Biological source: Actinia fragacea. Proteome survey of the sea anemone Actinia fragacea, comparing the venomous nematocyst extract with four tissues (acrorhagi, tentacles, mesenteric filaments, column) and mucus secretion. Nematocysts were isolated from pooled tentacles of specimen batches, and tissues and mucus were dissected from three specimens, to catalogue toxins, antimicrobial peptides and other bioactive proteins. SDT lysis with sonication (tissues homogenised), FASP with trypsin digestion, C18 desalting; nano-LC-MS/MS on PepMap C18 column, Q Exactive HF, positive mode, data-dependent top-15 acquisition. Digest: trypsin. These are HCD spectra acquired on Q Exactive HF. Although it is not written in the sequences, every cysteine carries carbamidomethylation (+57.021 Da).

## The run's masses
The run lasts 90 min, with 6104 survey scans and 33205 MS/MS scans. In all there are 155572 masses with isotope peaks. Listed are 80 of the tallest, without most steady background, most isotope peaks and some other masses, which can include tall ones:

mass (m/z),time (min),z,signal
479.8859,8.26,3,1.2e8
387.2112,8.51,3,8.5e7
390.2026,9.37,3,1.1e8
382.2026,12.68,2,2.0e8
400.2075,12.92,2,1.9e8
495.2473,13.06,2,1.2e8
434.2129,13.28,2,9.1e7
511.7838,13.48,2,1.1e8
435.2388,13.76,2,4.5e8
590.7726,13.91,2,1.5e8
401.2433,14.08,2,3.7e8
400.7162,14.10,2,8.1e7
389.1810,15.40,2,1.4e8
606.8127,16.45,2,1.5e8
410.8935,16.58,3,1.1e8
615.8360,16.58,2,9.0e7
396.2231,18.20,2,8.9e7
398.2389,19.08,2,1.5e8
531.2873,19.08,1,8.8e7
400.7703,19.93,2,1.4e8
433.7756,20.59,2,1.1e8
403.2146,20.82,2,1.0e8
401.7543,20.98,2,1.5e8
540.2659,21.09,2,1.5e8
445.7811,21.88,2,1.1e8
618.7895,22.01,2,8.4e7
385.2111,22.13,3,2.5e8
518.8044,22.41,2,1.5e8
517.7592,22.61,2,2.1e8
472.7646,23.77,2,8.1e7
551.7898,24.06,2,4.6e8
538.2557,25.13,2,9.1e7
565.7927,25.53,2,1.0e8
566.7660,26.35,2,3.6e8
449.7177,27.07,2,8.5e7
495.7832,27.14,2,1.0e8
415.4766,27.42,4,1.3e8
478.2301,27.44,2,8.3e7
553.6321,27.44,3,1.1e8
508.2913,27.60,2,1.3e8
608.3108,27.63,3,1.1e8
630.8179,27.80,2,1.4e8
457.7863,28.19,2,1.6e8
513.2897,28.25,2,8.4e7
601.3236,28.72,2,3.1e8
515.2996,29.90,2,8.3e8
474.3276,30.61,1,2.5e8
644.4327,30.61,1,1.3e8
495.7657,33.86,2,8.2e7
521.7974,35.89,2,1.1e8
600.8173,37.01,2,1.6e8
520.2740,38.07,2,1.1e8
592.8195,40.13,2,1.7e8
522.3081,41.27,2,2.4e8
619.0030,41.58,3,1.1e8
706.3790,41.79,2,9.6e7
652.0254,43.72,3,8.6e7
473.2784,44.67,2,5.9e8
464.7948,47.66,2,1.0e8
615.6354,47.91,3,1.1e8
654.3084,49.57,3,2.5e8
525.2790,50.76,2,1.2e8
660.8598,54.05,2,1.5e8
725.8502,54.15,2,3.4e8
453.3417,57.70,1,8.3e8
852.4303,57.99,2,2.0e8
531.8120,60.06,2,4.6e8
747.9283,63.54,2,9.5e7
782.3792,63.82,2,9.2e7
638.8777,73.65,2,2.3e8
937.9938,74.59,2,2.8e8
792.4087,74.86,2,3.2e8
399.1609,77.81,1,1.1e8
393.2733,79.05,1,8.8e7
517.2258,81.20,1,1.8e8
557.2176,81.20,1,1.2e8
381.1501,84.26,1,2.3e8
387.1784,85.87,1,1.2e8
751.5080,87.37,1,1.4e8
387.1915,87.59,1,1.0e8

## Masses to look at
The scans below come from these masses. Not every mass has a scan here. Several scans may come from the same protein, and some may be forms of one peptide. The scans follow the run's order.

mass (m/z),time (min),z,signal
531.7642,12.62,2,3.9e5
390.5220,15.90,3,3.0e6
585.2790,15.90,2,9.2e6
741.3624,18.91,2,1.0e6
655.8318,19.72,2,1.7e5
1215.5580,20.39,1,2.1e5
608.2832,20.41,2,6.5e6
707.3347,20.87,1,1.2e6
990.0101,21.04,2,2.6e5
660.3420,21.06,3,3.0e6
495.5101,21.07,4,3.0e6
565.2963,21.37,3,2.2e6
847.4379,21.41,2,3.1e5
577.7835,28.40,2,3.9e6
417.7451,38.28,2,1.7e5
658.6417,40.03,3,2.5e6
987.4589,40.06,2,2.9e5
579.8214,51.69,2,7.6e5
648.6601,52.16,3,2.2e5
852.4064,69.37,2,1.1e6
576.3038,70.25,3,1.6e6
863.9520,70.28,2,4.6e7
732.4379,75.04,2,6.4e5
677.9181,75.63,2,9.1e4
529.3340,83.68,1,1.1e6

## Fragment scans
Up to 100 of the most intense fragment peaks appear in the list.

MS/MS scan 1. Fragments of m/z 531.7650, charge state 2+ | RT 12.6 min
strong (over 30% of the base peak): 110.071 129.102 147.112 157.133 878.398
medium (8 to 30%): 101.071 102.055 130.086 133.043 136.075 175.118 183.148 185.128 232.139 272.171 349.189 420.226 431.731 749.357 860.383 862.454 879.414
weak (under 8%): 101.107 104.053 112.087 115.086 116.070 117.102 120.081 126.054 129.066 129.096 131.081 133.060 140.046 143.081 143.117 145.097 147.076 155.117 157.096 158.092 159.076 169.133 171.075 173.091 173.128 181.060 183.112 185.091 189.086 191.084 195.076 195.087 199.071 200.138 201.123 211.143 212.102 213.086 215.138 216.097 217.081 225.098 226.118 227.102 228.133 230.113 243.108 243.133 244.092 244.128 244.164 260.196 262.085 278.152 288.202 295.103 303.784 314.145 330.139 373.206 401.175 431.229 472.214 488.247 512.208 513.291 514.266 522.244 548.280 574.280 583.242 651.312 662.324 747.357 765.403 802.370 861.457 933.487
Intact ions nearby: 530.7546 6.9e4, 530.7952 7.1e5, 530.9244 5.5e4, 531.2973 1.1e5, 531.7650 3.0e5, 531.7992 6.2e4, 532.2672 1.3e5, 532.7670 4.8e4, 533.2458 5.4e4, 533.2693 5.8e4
Ions assigned: 157.133 = a2 | 129.102 = y1-18 | 878.398 = y8 | 147.112 = y1 | 185.128 = b2 | 749.357 = y7 | 130.086 = y1-17 | 349.189 = y3 | 420.226 = y4 | 102.055 = immonium E | 101.071 = immonium Q | 860.383 = y8-18 | 330.139 = int. SNQ | 278.152 = y2 | 662.324 = y6 | 104.053 = immonium M | 548.280 = y5 | 101.107 = immonium K | 314.145 = int. NQA | 401.175 = int. SNQA
Assignment: AIESNQAAMK
P(correct): 0.99
Competing matches: none in contention
Source protein: EIF-2-alpha kinase activator GCN1-like (LOC116287287, A0A6P8H2I4, Actinia tenebrosa)

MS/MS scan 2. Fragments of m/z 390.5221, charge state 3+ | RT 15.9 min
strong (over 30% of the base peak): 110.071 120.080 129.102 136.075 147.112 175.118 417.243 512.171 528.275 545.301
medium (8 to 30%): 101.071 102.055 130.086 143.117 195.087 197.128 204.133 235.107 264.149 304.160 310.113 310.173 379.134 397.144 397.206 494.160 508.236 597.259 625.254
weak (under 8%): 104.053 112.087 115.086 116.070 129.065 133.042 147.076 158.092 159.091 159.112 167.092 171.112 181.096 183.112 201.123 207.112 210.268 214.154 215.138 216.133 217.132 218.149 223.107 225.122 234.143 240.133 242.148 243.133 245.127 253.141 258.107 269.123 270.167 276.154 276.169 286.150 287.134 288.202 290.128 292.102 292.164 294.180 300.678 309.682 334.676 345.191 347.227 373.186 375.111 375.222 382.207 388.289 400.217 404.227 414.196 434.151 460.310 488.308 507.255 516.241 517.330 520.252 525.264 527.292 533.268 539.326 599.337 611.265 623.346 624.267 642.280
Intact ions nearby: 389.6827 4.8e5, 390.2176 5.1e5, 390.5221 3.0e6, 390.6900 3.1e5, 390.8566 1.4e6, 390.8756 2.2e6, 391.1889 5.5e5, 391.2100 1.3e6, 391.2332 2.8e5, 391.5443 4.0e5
Ions assigned: 512.171 = b5 | 417.243 = y3 | 175.118 = y1 | 528.275 = y4-17 | 110.071 = immonium H | 545.301 = y4 | 101.071 = immonium Q | 304.160 = y2 | 508.236 = y9-17(2+) | 195.087 = b2 | 494.160 = b5-18 | 625.254 = b6 | 397.144 = b4 | 102.055 = immonium E | 597.259 = a6 | 379.134 = b4-18 | 310.113 = b3 | 264.149 = y4-18(2+) | 527.292 = y4-18 | 287.134 = y2-17 | 158.092 = y1-17 | 292.102 = b3-18 | 215.138 = int. LE-28 | 243.133 = int. LE | 112.087 = immonium R-17 | 242.148 = int. LQ | 225.122 = int. LE-18 | 400.217 = y3-17 | 167.092 = a2 | 286.150 = y2-18 | 214.154 = int. LQ-28 | 375.111 = int. GDSD
Assignment: HGDSDLQLER
P(correct): 0.99
Competing matches: none in contention
Source protein: Tubulin beta chain (LOC116303497, A0A6P8IPW0, Actinia tenebrosa)

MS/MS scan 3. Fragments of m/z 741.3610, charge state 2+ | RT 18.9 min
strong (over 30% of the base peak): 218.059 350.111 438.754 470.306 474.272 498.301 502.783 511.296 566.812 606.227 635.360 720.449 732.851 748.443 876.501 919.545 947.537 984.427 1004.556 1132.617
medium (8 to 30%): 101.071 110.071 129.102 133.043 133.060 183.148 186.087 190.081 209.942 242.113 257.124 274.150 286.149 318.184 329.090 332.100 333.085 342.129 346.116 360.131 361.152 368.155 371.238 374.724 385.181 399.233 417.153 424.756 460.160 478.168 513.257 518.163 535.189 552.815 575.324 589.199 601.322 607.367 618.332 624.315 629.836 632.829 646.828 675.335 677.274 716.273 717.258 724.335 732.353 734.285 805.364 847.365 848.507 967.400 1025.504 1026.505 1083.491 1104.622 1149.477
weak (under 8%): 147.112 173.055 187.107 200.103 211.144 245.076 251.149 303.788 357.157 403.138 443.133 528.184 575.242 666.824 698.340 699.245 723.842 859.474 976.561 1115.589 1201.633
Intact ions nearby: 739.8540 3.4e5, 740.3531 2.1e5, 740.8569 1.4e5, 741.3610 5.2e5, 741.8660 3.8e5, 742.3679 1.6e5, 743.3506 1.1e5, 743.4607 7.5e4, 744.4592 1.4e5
Ions assigned: 635.360 = b5 | 350.111 = y3 | 748.443 = b6 | 876.501 = b7 | 498.301 = b4 | 732.851 = p-17(2+) | 1132.617 = b10 | 566.812 = b10(2+) | 947.537 = b8 | 438.754 = b7(2+) | 720.449 = a6 | 984.427 = y9 | 502.783 = b9(2+) | 474.272 = b8(2+) | 606.227 = y6 | 470.306 = a4 | 919.545 = a8 | 1004.556 = b9 | 218.059 = int. CG | 1104.622 = a10 | 399.233 = b3 | 607.367 = a5 | 646.828 = b11(2+) | 535.189 = y5 | 848.507 = a7 | 133.043 = immonium C(cam) | 675.335 = b12(2+) | 346.116 = int. GQC | 847.365 = y8 | 734.285 = y7 | 967.400 = y9-17 | 257.124 = int. QAG | 333.085 = y3-17 | 101.071 = immonium Q | 133.060 = y1 | 417.153 = int. AGQC | 589.199 = y6-17 | 190.081 = y2 | 478.168 = y4 | 385.181 = int. QAGQ | 374.724 = b6(2+) | 717.258 = y7-17 | 332.100 = y3-18 | 110.071 = immonium H | 371.238 = a3 | 186.087 = int. GQ | 518.163 = y5-17 | 286.149 = b2 | 732.353 = p-18(2+) | 618.332 = b5-17 | 460.160 = y4-18 | 1083.491 = y10 | 859.474 = b7-17 | 251.149 = int. HL | 173.055 = y2-17 | 1115.589 = b10-17 | 976.561 = a9 | 666.824 = b12-17(2+) | 200.103 = int. QA | 403.138 = int. GQCG
Assignment: REIVHLQAGQCGN
P(correct): 0.90
Competing matches: none in contention
Source protein: Tubulin beta chain (LOC116303497, A0A6P8IPW0, Actinia tenebrosa)

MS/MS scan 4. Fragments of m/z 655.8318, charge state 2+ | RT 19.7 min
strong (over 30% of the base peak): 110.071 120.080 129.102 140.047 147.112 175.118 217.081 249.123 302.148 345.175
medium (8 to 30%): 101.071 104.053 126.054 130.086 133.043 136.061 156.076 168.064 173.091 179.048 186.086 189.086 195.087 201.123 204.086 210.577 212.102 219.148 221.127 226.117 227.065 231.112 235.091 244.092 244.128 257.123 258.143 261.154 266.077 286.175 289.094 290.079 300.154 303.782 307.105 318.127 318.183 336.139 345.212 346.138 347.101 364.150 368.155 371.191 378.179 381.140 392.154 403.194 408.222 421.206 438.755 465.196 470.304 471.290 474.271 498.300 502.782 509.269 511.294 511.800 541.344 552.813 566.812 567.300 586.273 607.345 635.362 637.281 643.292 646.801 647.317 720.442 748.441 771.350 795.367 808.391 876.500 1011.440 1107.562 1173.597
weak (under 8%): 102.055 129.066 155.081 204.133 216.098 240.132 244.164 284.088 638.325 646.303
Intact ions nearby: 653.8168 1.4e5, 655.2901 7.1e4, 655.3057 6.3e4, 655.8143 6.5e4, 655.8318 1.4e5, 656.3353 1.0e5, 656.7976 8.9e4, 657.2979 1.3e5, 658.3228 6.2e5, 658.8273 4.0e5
Against scan 3, the neutral mass is about 171.06 Da lighter. Recurring here: scan 3's b4, b5, b6, b7, b7(2+), b8(2+), b9(2+) and b10(2+). Shifted by that mass: scan 3's y3 to 179.048 (y1 here), y4 to 307.105 (y2 here).
Ions assigned: 110.071 = immonium H | 438.755 = b7(2+) | 635.362 = b5 | 101.071 = immonium Q | 647.317 = p-17(2+) | 179.048 = y1 | 318.183 = b5(2+) | 748.441 = b6 | 502.782 = b9(2+) | 876.500 = b7 | 566.812 = b10(2+) | 289.094 = y2-18 | 290.079 = y2-17 | 720.442 = a6 | 498.300 = b4 | 474.271 = b8(2+) | 307.105 = y2 | 347.101 = y3-17 | 133.043 = immonium C(cam) | 470.304 = a4 | 102.055 = immonium E
Assignment: REIVHLQAGQC
P(correct): 0.99
Competing matches: none in contention
Source protein: Tubulin beta chain (LOC116303497, A0A6P8IPW0, Actinia tenebrosa)

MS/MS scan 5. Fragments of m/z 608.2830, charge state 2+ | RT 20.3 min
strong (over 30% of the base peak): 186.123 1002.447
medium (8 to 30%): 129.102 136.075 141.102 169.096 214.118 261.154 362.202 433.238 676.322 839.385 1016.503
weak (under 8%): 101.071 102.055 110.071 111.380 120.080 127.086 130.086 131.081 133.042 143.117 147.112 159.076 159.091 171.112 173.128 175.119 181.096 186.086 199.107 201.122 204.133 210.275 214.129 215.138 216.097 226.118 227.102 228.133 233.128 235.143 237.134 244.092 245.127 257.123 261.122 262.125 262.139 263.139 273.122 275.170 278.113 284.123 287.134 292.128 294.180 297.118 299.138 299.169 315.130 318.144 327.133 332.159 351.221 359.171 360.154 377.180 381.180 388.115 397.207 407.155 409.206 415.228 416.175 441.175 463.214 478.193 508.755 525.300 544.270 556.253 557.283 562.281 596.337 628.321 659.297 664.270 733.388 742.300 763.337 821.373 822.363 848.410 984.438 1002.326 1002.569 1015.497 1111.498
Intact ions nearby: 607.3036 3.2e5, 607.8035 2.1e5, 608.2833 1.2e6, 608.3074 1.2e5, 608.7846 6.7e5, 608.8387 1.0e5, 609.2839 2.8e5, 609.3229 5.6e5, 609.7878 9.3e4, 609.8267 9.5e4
Ions assigned: 186.123 = a2 | 1002.447 = y9 | 214.118 = b2 | 839.385 = y8 | 136.075 = immonium Y | 676.322 = y7 | 362.202 = y4 | 433.238 = y5 | 129.102 = y1-18 | 261.154 = y3 | 562.281 = y6 | 377.180 = b3 | 299.138 = int. YY-28 | 147.112 = y1 | 244.092 = int. NE | 315.130 = int. NEA | 204.133 = y2 | 130.086 = y1-17 | 984.438 = y9-18 | 235.143 = int. VY-28 | 659.297 = y7-17 | 327.133 = int. YY | 441.175 = int. YYN | 415.228 = y5-18 | 407.155 = int. YNE | 216.097 = int. TGG | 359.171 = b3-18 | 278.113 = int. YN | 478.193 = int. YNEA | 544.270 = y6-18 | 416.175 = int. NEAT | 297.118 = int. NEA-18 | 102.055 = immonium E | 263.139 = int. VY | 822.363 = y8-17 | 159.076 = int. TG | 131.081 = int. TG-28 | 821.373 = y8-18 | 287.134 = int. ATGG | 360.154 = b3-17
Assignment: NVYYNEATGGK
P(correct): 0.99
Competing matches: none in contention
Source protein: Tubulin beta chain (LOC116303497, A0A6P8IPW0, Actinia tenebrosa)

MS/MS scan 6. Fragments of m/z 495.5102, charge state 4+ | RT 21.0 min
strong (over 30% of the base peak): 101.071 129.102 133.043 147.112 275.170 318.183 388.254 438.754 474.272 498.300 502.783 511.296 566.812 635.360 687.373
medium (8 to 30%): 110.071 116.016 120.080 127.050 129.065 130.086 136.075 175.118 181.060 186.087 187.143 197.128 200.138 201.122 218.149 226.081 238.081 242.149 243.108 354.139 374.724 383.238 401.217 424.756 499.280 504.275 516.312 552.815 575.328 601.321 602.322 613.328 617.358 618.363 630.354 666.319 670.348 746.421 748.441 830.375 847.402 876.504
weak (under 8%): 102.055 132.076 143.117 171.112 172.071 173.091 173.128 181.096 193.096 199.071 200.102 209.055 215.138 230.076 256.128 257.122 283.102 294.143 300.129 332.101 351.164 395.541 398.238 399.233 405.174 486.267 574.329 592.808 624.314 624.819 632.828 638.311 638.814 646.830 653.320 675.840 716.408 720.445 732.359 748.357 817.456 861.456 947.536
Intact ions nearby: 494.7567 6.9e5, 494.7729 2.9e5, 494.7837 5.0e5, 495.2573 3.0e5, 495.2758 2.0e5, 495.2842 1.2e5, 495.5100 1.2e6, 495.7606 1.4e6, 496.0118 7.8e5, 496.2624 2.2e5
Against scan 3, this peptide measures about 497.30 Da heavier. Shared peaks include scan 3's b6(2+), b7, b7(2+), b8, b8(2+), b9(2+), b10(2+) and b11(2+). Shifted by that mass: scan 3's y1 to 630.354 (y6 here), y2 to 687.373 (y7 here), y3 to 847.402 (y8 here).
Ions assigned: 438.754 = b7(2+) | 502.783 = b9(2+) | 275.170 = y3 | 474.272 = b8(2+) | 566.812 = b10(2+) | 133.043 = immonium C(cam) | 147.112 = y1 | 129.102 = y1-18 | 635.360 = b5 | 101.071 = immonium Q | 388.254 = y4 | 318.183 = b5(2+) | 498.300 = b4 | 687.373 = y7 | 630.354 = y6 | 748.441 = b6 | 130.086 = y1-17 | 374.724 = b6(2+) | 110.071 = immonium H | 129.065 = int. AG | 670.348 = y7-17 | 499.280 = y5-17 | 218.149 = y2 | 516.312 = y5 | 201.122 = y2-17 | 186.087 = int. GQ | 847.402 = y8 | 242.149 = int. LQ | 243.108 = int. NQ | 200.138 = y2-18 | 830.375 = y8-17 | 876.504 = b7 | 613.328 = y6-17 | 257.122 = int. QAG | 646.830 = b11(2+) | 732.359 = b13(2+) | 300.129 = int. GNQ | 720.445 = a6 | 172.071 = int. GN | 332.101 = int. CGN | 102.055 = immonium E | 143.117 = int. IG-28 | 171.112 = int. IG | 638.814 = b11-17(2+) isotope | 947.536 = b8 | 200.102 = int. QA | 638.311 = b11-17(2+) | 399.233 = b3
Assignment: REIVHLQAGQCGNQIGAK
P(correct): 0.99
Competing matches: none in contention
Source protein: Tubulin beta chain (LOC116303497, A0A6P8IPW0, Actinia tenebrosa)

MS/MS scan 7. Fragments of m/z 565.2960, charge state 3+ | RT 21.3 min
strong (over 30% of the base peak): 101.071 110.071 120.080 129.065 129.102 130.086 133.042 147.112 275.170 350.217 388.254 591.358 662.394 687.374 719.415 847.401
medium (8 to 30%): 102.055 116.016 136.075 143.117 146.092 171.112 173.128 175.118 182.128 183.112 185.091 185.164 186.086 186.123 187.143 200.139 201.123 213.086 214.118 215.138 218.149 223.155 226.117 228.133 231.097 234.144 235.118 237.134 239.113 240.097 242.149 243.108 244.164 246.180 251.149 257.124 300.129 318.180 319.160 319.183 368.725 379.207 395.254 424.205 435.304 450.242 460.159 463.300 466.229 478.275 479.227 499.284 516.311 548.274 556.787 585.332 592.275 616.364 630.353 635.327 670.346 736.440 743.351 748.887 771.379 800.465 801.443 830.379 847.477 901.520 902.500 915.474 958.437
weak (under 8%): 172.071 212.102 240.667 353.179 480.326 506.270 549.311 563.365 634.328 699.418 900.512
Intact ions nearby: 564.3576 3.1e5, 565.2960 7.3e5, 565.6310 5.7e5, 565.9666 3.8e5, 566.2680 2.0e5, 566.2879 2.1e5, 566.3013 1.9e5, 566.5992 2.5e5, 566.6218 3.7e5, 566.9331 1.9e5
Against scan 6, the neutral mass is about 285.15 Da lighter. Shared peaks include scan 6's y1, y2, y3, y4, y5, y6, y7 and y8. Shifted by that mass: that scan's b5 to 350.217 (b3 here), b6 to 463.300 (b4 here), b7 to 591.358 (b5 here), b8 to 662.394 (b6 here).
Ions assigned: 129.102 = y1-18 | 110.071 = immonium H | 687.374 = y7 | 275.170 = y3 | 350.217 = b3 | 147.112 = y1 | 101.071 = immonium Q | 847.401 = y8 | 133.042 = immonium C(cam) | 591.358 = b5 | 719.415 = b7 | 130.086 = y1-17 | 662.394 = b6 | 129.065 = int. AG | 388.254 = y4 | 186.086 = int. GQ | 463.300 = b4 | 200.139 = y2-18 | 847.477 = b8 | 185.164 = a2 | 460.159 = int. QCGN | 630.353 = y6 | 143.117 = int. IG-28 | 201.123 = y2-17 | 251.149 = int. HL | 379.207 = int. HLQ | 300.129 = int. GNQ | 218.149 = y2 | 242.149 = int. LQ | 478.275 = int. VHLQ | 516.311 = y5 | 243.108 = int. NQ | 450.242 = int. HLQA | 670.346 = y7-17 | 237.134 = int. VH | 171.112 = int. IG | 830.379 = y8-17 | 499.284 = y5-17 | 958.437 = y9-17 | 223.155 = int. HL-28 | 257.124 = int. QAG | 424.205 = y8(2+) | 435.304 = a4 | 563.365 = a5 | 172.071 = int. GN
Assignment: IVHLQAGQCGNQIGAK
P(correct): 0.99
Competing matches: none in contention
Source protein: Tubulin beta chain (LOC116303497, A0A6P8IPW0, Actinia tenebrosa)

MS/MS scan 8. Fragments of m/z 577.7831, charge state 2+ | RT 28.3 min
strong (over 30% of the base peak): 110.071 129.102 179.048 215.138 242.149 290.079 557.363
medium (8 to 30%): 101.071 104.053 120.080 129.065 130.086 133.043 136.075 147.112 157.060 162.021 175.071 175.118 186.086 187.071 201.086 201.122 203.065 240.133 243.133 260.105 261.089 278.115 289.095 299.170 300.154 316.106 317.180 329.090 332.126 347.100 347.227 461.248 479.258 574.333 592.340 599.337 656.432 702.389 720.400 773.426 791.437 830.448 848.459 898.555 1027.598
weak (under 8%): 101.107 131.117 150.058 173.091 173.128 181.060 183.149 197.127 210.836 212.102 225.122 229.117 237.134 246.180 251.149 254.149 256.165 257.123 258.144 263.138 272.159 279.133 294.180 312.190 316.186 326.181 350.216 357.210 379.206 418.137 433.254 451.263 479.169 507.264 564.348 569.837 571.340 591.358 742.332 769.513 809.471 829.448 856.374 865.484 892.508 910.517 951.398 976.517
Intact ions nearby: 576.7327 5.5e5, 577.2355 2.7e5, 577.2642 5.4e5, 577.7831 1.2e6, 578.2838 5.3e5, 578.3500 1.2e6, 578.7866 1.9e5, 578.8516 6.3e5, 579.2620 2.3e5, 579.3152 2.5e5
Compared with scan 4, this peptide measures about 156.10 Da lighter. Shared peaks include scan 4's y1. Moved by the same mass: that scan's b5 to 479.258 (b4 here), b6 to 592.340 (b5 here), b7 to 720.400 (b6 here).
Ions assigned: 179.048 = y1 | 215.138 = a2 | 290.079 = y2-17 | 110.071 = immonium H | 479.258 = b4 | 133.043 = immonium C(cam) | 347.100 = y3-17 | 101.071 = immonium Q | 702.389 = b6-18 | 592.340 = b5 | 720.400 = b6 | 461.248 = b4-18 | 791.437 = b7 | 289.095 = y2-18 | 848.459 = b8 | 773.426 = b7-18 | 830.448 = b8-18 | 574.333 = b5-18 | 243.133 = b2 | 976.517 = b9 | 379.206 = int. HLQ | 564.348 = a5 | 350.216 = int. IVH | 451.263 = a4 | 257.123 = int. QAG | 418.137 = y4-17 | 225.122 = b2-18
Assignment: EIVHLQAGQC
P(correct): 0.99
Competing matches: none in contention
Source protein: Tubulin beta chain (LOC116303497, A0A6P8IPW0, Actinia tenebrosa)

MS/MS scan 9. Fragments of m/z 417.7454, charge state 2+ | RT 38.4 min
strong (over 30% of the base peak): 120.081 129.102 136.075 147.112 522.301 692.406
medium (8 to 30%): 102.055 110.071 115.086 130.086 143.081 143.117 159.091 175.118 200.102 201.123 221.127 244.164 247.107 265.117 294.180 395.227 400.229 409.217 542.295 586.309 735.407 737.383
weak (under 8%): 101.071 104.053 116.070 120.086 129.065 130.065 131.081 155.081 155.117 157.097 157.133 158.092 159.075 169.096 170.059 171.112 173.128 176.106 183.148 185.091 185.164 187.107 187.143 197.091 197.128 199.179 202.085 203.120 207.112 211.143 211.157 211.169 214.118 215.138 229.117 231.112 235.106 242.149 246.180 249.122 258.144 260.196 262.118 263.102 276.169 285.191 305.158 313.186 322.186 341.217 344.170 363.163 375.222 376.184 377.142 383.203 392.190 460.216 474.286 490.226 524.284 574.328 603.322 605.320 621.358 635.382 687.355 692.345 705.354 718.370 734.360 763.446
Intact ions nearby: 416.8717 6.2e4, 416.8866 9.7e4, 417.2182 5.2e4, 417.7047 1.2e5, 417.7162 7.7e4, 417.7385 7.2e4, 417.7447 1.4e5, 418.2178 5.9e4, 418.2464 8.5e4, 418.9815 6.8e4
Ions assigned: 120.081 = immonium F | 692.406 = y6 | 522.301 = y4 | 115.086 = a2 | 409.217 = y3 | 175.118 = y1 | 143.081 = b2 | 200.102 = b3 | 763.446 = y7 | 242.149 = int. AGL | 285.191 = a4 | 158.092 = y1-17 | 635.382 = y5 | 322.186 = y2 | 392.190 = y3-17 | 313.186 = b4 | 305.158 = y2-17
Assignment: AAGLISFR
P(correct): 0.99
Competing matches: none in contention
Source protein: EIF-2-alpha kinase activator GCN1-like (LOC116287287, A0A6P8H2I4, Actinia tenebrosa)

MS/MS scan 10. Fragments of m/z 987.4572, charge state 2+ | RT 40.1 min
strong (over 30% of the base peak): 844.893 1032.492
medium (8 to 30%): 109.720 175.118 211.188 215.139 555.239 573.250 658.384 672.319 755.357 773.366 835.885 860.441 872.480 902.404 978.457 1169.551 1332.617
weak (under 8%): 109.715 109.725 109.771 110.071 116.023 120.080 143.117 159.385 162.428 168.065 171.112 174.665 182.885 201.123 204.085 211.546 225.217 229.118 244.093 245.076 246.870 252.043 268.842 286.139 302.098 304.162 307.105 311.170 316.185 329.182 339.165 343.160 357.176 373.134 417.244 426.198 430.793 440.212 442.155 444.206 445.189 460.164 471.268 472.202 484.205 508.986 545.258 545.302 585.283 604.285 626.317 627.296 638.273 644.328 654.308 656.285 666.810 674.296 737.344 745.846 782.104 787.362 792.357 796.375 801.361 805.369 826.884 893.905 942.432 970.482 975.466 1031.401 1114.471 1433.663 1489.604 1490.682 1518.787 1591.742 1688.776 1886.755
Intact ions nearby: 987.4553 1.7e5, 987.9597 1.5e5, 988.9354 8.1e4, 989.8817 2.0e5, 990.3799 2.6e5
Against scan 2, the neutral mass is about 804.36 Da heavier. Recurring here: that scan's y1, y2, y3 and y4. Moved by the same mass: scan 2's b3 to 1114.471 (b11 here).
Ions assigned: 844.893 = y15(2+) | 1032.492 = y9 | 1169.551 = y10 | 175.118 = y1 | 658.384 = y5 | 1332.617 = y11 | 835.885 = b16(2+) | 860.441 = y7 | 902.404 = y16(2+) | 978.457 = p-18(2+) | 585.283 = y10(2+) | 745.846 = y13(2+) | 1490.682 = y13 | 143.117 = a2 | 171.112 = b2 | 975.466 = y8 | 357.176 = int. DLQ | 666.810 = y11(2+) | 201.123 = int. ID-28 | 942.432 = b9 | 1433.663 = y12 | 1591.742 = y14 | 1114.471 = b11 | 229.118 = int. ID | 545.302 = y4 | 796.375 = y14(2+) | 826.884 = b16-18(2+) | 787.362 = b8-18 | 444.206 = int. SDLQ | 417.244 = y3 | 1688.776 = y15 | 805.369 = b8 | 893.905 = y16-17(2+) | 304.162 = y2 | 286.139 = b3 | 110.071 = immonium H
Assignment: GIDPTGTYHGDSDLQLER
P(correct): 0.99
Competing matches: none in contention
Source protein: Tubulin beta chain (LOC116303497, A0A6P8IPW0, Actinia tenebrosa)

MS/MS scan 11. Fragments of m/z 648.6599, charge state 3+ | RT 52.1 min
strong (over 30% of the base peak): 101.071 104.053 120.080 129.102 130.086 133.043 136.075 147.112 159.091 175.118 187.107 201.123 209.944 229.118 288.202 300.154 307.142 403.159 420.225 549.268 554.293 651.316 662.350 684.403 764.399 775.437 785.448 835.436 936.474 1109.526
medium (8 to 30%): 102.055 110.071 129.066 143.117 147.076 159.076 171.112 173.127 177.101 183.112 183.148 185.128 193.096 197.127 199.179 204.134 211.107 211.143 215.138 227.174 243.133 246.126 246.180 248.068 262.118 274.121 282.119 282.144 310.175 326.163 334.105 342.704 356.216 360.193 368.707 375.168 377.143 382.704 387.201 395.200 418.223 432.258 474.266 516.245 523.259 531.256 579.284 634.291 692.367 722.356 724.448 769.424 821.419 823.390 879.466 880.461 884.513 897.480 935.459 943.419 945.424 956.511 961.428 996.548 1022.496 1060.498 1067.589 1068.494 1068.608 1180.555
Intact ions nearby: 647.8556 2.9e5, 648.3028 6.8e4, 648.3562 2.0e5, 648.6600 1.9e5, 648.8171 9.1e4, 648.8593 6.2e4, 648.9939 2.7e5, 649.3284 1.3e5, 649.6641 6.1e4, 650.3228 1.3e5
Ions assigned: 662.350 = y5 | 129.102 = y1-18 | 549.268 = y4 | 307.142 = y2 | 147.112 = y1 | 651.316 = b6 | 775.437 = y6 | 420.225 = y3 | 133.043 = immonium C(cam) | 403.159 = int. ELC | 1109.526 = y9 | 764.399 = b7 | 835.436 = b8 | 130.086 = y1-17 | 101.071 = immonium Q | 935.459 = y7 | 523.259 = b5 | 110.071 = immonium H | 1022.496 = y8 | 1180.555 = y10 | 326.163 = b6(2+) | 102.055 = immonium E | 531.256 = y4-18 | 382.704 = b7(2+) | 356.216 = int. LLE | 282.119 = b3 | 634.291 = b6-17 | 418.223 = b8(2+) | 395.200 = b4 | 516.245 = int. CLLE | 387.201 = int. CLL
Assignment: GSHLQQLASSCLLELCK
P(correct): 0.99
Competing matches: none in contention
Source protein: EIF-2-alpha kinase activator GCN1-like (LOC116287287, A0A6P8H2I4, Actinia tenebrosa)

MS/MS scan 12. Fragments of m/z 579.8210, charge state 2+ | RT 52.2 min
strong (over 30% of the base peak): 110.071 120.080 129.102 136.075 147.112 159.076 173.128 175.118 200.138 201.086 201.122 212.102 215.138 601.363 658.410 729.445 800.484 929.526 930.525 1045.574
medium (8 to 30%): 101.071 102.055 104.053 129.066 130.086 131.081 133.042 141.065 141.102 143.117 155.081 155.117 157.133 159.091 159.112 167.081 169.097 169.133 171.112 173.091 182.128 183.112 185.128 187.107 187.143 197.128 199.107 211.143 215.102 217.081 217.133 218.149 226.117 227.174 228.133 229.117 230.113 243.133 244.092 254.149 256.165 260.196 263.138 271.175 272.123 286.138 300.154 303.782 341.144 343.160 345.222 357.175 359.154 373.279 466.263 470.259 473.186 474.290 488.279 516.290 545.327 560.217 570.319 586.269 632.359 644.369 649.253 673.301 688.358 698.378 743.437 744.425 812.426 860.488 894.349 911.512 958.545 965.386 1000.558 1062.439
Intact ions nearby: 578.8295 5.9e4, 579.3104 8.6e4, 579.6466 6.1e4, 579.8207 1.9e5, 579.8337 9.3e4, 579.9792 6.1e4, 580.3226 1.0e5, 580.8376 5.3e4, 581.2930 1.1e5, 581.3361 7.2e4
Ions assigned: 129.102 = y1-18 | 147.112 = y1 | 800.484 = y8 | 729.445 = y7 | 212.102 = b3-18 | 159.076 = b2 | 658.410 = y6 | 929.526 = y9 | 545.327 = y5 | 260.196 = y2 | 131.081 = a2 | 130.086 = y1-17 | 102.055 = immonium E | 272.123 = int. AEA | 359.154 = b4 | 911.512 = y9-18 | 230.113 = b3 | 343.160 = int. AEAA | 1000.558 = y10 | 286.138 = int. ADV | 141.065 = b2-18 | 300.154 = int. LAD | 474.290 = y4 | 341.144 = b4-18 | 256.165 = int. AAL
Assignment: ASAEAALADVLK
P(correct): 0.99
Competing matches: none in contention
Source protein: EIF-2-alpha kinase activator GCN1-like (LOC116287287, A0A6P8H2I4, Actinia tenebrosa)

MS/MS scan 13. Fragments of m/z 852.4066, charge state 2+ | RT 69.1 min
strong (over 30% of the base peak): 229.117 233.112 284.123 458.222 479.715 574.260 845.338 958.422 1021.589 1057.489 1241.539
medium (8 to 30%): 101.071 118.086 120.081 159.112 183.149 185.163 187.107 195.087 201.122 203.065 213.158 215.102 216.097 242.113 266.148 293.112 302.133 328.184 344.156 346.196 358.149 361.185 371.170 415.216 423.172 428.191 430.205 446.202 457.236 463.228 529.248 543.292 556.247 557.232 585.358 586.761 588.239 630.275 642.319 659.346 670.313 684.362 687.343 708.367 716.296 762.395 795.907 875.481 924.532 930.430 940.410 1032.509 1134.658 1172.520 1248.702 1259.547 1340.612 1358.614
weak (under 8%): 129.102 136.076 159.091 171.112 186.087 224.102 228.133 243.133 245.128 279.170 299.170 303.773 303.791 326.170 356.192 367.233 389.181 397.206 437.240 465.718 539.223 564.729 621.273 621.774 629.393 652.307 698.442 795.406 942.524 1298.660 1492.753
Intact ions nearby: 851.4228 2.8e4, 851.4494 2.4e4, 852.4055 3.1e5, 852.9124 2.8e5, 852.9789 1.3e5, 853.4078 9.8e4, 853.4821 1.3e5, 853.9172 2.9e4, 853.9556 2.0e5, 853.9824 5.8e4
Ions assigned: 958.422 = b9 | 845.338 = b8 | 1057.489 = b10 | 1241.539 = b12-18 | 479.715 = b9(2+) | 284.123 = int. VDS-18 | 233.112 = y2 | 1259.547 = b12 | 529.248 = b10(2+) | 716.296 = b7 | 302.133 = int. VDS | 1172.520 = b11 | 1358.614 = b13 | 346.196 = y3 | 1340.612 = b13-18 | 328.184 = y3-18 | 118.086 = y1 | 415.216 = int. LVDS | 195.087 = b2 | 588.239 = b5 | 358.149 = b3 | 630.275 = b12(2+) | 586.761 = b11(2+) | 930.430 = a9 | 423.172 = b8(2+) | 215.102 = y2-18 | 940.410 = b9-18 | 136.076 = immonium Y | 621.774 = b12-18(2+) isotope | 621.273 = b12-18(2+)
Assignment: GHYTEGAELVDSVLDV
P(correct): 0.99
Competing matches: none in contention
Source protein: Tubulin beta chain (LOC116303497, A0A6P8IPW0, Actinia tenebrosa)

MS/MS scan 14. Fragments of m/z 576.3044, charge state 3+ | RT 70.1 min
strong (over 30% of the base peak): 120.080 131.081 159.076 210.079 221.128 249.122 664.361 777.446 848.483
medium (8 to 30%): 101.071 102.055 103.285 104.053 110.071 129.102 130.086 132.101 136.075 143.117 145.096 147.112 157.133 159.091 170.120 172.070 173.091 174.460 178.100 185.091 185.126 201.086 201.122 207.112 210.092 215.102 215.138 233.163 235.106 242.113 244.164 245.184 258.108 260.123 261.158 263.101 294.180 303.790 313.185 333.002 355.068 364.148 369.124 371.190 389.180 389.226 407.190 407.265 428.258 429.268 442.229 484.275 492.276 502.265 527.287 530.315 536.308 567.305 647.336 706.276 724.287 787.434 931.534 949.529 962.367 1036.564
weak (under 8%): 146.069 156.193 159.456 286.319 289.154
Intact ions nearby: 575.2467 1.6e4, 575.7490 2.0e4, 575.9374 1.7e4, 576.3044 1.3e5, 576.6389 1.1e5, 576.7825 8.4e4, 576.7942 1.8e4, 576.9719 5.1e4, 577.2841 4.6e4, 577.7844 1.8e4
Ions assigned: 120.080 = immonium F | 131.081 = a2 | 777.446 = y6 | 159.076 = b2 | 848.483 = y7 | 221.128 = int. TF-28 | 664.361 = y5 | 249.122 = int. TF | 147.112 = y1 | 129.102 = y1-18 | 294.180 = y2 | 389.180 = b4-18 | 949.529 = y8 | 102.055 = immonium E | 258.108 = int. QE | 260.123 = b3 | 233.163 = int. FI-28 | 647.336 = y5-17 | 242.113 = b3-18 | 536.308 = y4 | 407.190 = b4 | 172.070 = int. GN | 173.091 = int. AT | 502.265 = b5-18 | 371.190 = int. IQE | 313.185 = int. AIQ | 389.226 = y6(2+) | 261.158 = int. FI | 484.275 = int. IQEL | 101.071 = immonium Q | 442.229 = int. AIQE | 1036.564 = y9 | 130.086 = y1-17 | 157.133 = int. AI-28 | 407.265 = y3 | 185.126 = int. AI | 145.096 = int. AT-28
Assignment: SATFIGNSTAIQELFK
P(correct): 0.99
Competing matches: none in contention
Source protein: a variant or close relative of Tubulin beta chain (LOC116303497, A0A6P8IPW0, Actinia tenebrosa)

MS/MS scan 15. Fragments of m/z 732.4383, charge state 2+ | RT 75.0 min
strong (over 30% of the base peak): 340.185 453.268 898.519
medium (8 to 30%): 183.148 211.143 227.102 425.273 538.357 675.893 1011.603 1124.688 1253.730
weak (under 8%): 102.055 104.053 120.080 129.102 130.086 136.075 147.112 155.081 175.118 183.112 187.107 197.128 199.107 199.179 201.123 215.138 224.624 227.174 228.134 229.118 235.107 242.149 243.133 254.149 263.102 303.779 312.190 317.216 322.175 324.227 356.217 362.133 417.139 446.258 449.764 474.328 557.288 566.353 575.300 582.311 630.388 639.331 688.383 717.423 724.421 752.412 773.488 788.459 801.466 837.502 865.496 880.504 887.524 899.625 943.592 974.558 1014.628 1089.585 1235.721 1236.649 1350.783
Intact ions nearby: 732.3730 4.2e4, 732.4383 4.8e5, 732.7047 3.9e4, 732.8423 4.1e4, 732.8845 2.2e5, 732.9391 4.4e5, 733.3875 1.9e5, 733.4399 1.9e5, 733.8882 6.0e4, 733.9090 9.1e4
Ions assigned: 898.519 = y8 | 340.185 = b3 | 453.268 = b4 | 1011.603 = y9 | 227.102 = int. PE | 425.273 = a4 | 1124.688 = y10 | 211.143 = b2 | 183.148 = a2 | 1253.730 = y11 | 538.357 = a5 | 675.893 = y12(2+) | 688.383 = y6 | 566.353 = b5 | 446.258 = y4 | 575.300 = y5 | 199.107 = int. PE-28 | 243.133 = int. EI | 147.112 = y1 | 449.764 = y8(2+) | 582.311 = int. PILEE | 312.190 = a3 | 317.216 = y3 | 639.331 = int. PILEEG | 1350.783 = y12 | 324.227 = int. IIP | 102.055 = immonium E | 215.138 = int. EI-28 | 322.175 = b3-18 | 801.466 = y7 | 880.504 = y8-18 | 1235.721 = y11-18 | 199.179 = int. II-28 | 557.288 = y5-18 | 129.102 = y1-18 | 227.174 = int. II | 356.217 = int. EII | 130.086 = y1-17
Assignment: LPEIIPILEEGLK
P(correct): 0.99
Competing matches: none in contention
Source protein: EIF-2-alpha kinase activator GCN1-like (LOC116287287, A0A6P8H2I4, Actinia tenebrosa)

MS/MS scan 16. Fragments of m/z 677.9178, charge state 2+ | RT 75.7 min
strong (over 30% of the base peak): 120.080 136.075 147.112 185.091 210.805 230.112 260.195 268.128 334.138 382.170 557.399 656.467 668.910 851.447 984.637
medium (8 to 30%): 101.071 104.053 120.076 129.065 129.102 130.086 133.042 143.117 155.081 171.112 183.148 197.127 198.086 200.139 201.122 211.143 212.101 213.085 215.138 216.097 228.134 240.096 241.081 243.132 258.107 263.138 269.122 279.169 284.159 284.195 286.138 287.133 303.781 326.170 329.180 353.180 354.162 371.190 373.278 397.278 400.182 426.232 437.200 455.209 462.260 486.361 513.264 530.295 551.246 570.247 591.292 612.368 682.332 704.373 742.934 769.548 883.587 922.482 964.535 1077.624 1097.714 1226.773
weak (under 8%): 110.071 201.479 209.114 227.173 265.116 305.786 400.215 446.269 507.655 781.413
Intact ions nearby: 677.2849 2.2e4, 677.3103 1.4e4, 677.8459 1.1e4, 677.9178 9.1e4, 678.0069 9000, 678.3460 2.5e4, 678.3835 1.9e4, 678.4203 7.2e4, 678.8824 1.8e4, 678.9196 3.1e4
Ions assigned: 147.112 = y1 | 656.467 = y6 | 230.112 = a2 | 260.195 = y2 | 668.910 = p-18(2+) | 557.399 = y5 | 984.637 = y9 | 883.587 = y8 | 129.102 = y1-18 | 258.107 = b2 | 769.548 = y7 | 373.278 = y3 | 1097.714 = y10 | 455.209 = b4-17 | 240.096 = b2-18 | 101.071 = a1 | 964.535 = b9-18 | 486.361 = y4 | 329.180 = int. LTN | 130.086 = y1-17 | 682.332 = b6-17 | 241.081 = b2-17 | 371.190 = b3 | 353.180 = b3-18 | 1226.773 = y11 | 284.195 = int. LVA | 1077.624 = b10-18 | 354.162 = b3-17 | 397.278 = int. LVAL
Assignment: QELTNLVALLLK
P(correct): 0.99
Competing matches: none in contention
Source protein: EIF-2-alpha kinase activator GCN1-like (LOC116287287, A0A6P8H2I4, Actinia tenebrosa)

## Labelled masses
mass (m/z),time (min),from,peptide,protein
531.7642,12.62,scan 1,AIESNQAAMK,EIF-2-alpha kinase activator GCN1-like (A0A6P8H2I4)
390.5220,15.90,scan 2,HGDSDLQLER,Tubulin beta chain (A0A6P8IPW0)
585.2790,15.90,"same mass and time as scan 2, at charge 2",HGDSDLQLER,Tubulin beta chain (A0A6P8IPW0)
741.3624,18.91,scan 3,REIVHLQAGQCGN,Tubulin beta chain (A0A6P8IPW0)
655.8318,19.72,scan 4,REIVHLQAGQC,Tubulin beta chain (A0A6P8IPW0)
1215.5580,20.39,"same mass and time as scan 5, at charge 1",NVYYNEATGGK,Tubulin beta chain (A0A6P8IPW0)
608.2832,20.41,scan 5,NVYYNEATGGK,Tubulin beta chain (A0A6P8IPW0)
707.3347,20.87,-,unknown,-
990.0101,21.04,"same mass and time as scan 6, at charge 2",REIVHLQAGQCGNQIGAK,Tubulin beta chain (A0A6P8IPW0)
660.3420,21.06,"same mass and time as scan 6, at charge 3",REIVHLQAGQCGNQIGAK,Tubulin beta chain (A0A6P8IPW0)
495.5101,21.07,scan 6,REIVHLQAGQCGNQIGAK,Tubulin beta chain (A0A6P8IPW0)
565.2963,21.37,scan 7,IVHLQAGQCGNQIGAK,Tubulin beta chain (A0A6P8IPW0)
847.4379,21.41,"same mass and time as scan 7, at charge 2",IVHLQAGQCGNQIGAK,Tubulin beta chain (A0A6P8IPW0)
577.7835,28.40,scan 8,EIVHLQAGQC,Tubulin beta chain (A0A6P8IPW0)
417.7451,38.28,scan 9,AAGLISFR,EIF-2-alpha kinase activator GCN1-like (A0A6P8H2I4)
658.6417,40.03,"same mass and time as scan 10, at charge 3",GIDPTGTYHGDSDLQLER,Tubulin beta chain (A0A6P8IPW0)
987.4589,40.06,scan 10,GIDPTGTYHGDSDLQLER,Tubulin beta chain (A0A6P8IPW0)
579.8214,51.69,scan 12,ASAEAALADVLK,EIF-2-alpha kinase activator GCN1-like (A0A6P8H2I4)
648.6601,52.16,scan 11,GSHLQQLASSCLLELCK,EIF-2-alpha kinase activator GCN1-like (A0A6P8H2I4)
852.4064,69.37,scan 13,GHYTEGAELVDSVLDV,Tubulin beta chain (A0A6P8IPW0)
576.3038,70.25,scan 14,SATFIGNSTAIQELFK,a variant or close relative of Tubulin beta chain (A0A6P8IPW0)
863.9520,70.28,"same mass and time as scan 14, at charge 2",SATFIGNSTAIQELFK,a variant or close relative of Tubulin beta chain (A0A6P8IPW0)
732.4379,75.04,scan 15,LPEIIPILEEGLK,EIF-2-alpha kinase activator GCN1-like (A0A6P8H2I4)
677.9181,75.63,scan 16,QELTNLVALLLK,EIF-2-alpha kinase activator GCN1-like (A0A6P8H2I4)
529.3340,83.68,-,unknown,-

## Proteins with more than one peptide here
- Scans 1, 9, 11, 12, 15 and 16: 6 peptides of EIF-2-alpha kinase activator GCN1-like (LOC116287287, A0A6P8H2I4, Actinia tenebrosa). These scans cover residues 819-826, 856-877, 1056-1072, 1964-1976 and 2612-2623 of its 2677 residues.
- Scans 2, 3, 4, 5, 6, 7, 8, 10, 13 and 14: 10 peptides of Tubulin beta chain (LOC116303497, A0A6P8IPW0, Actinia tenebrosa) or of its close relatives.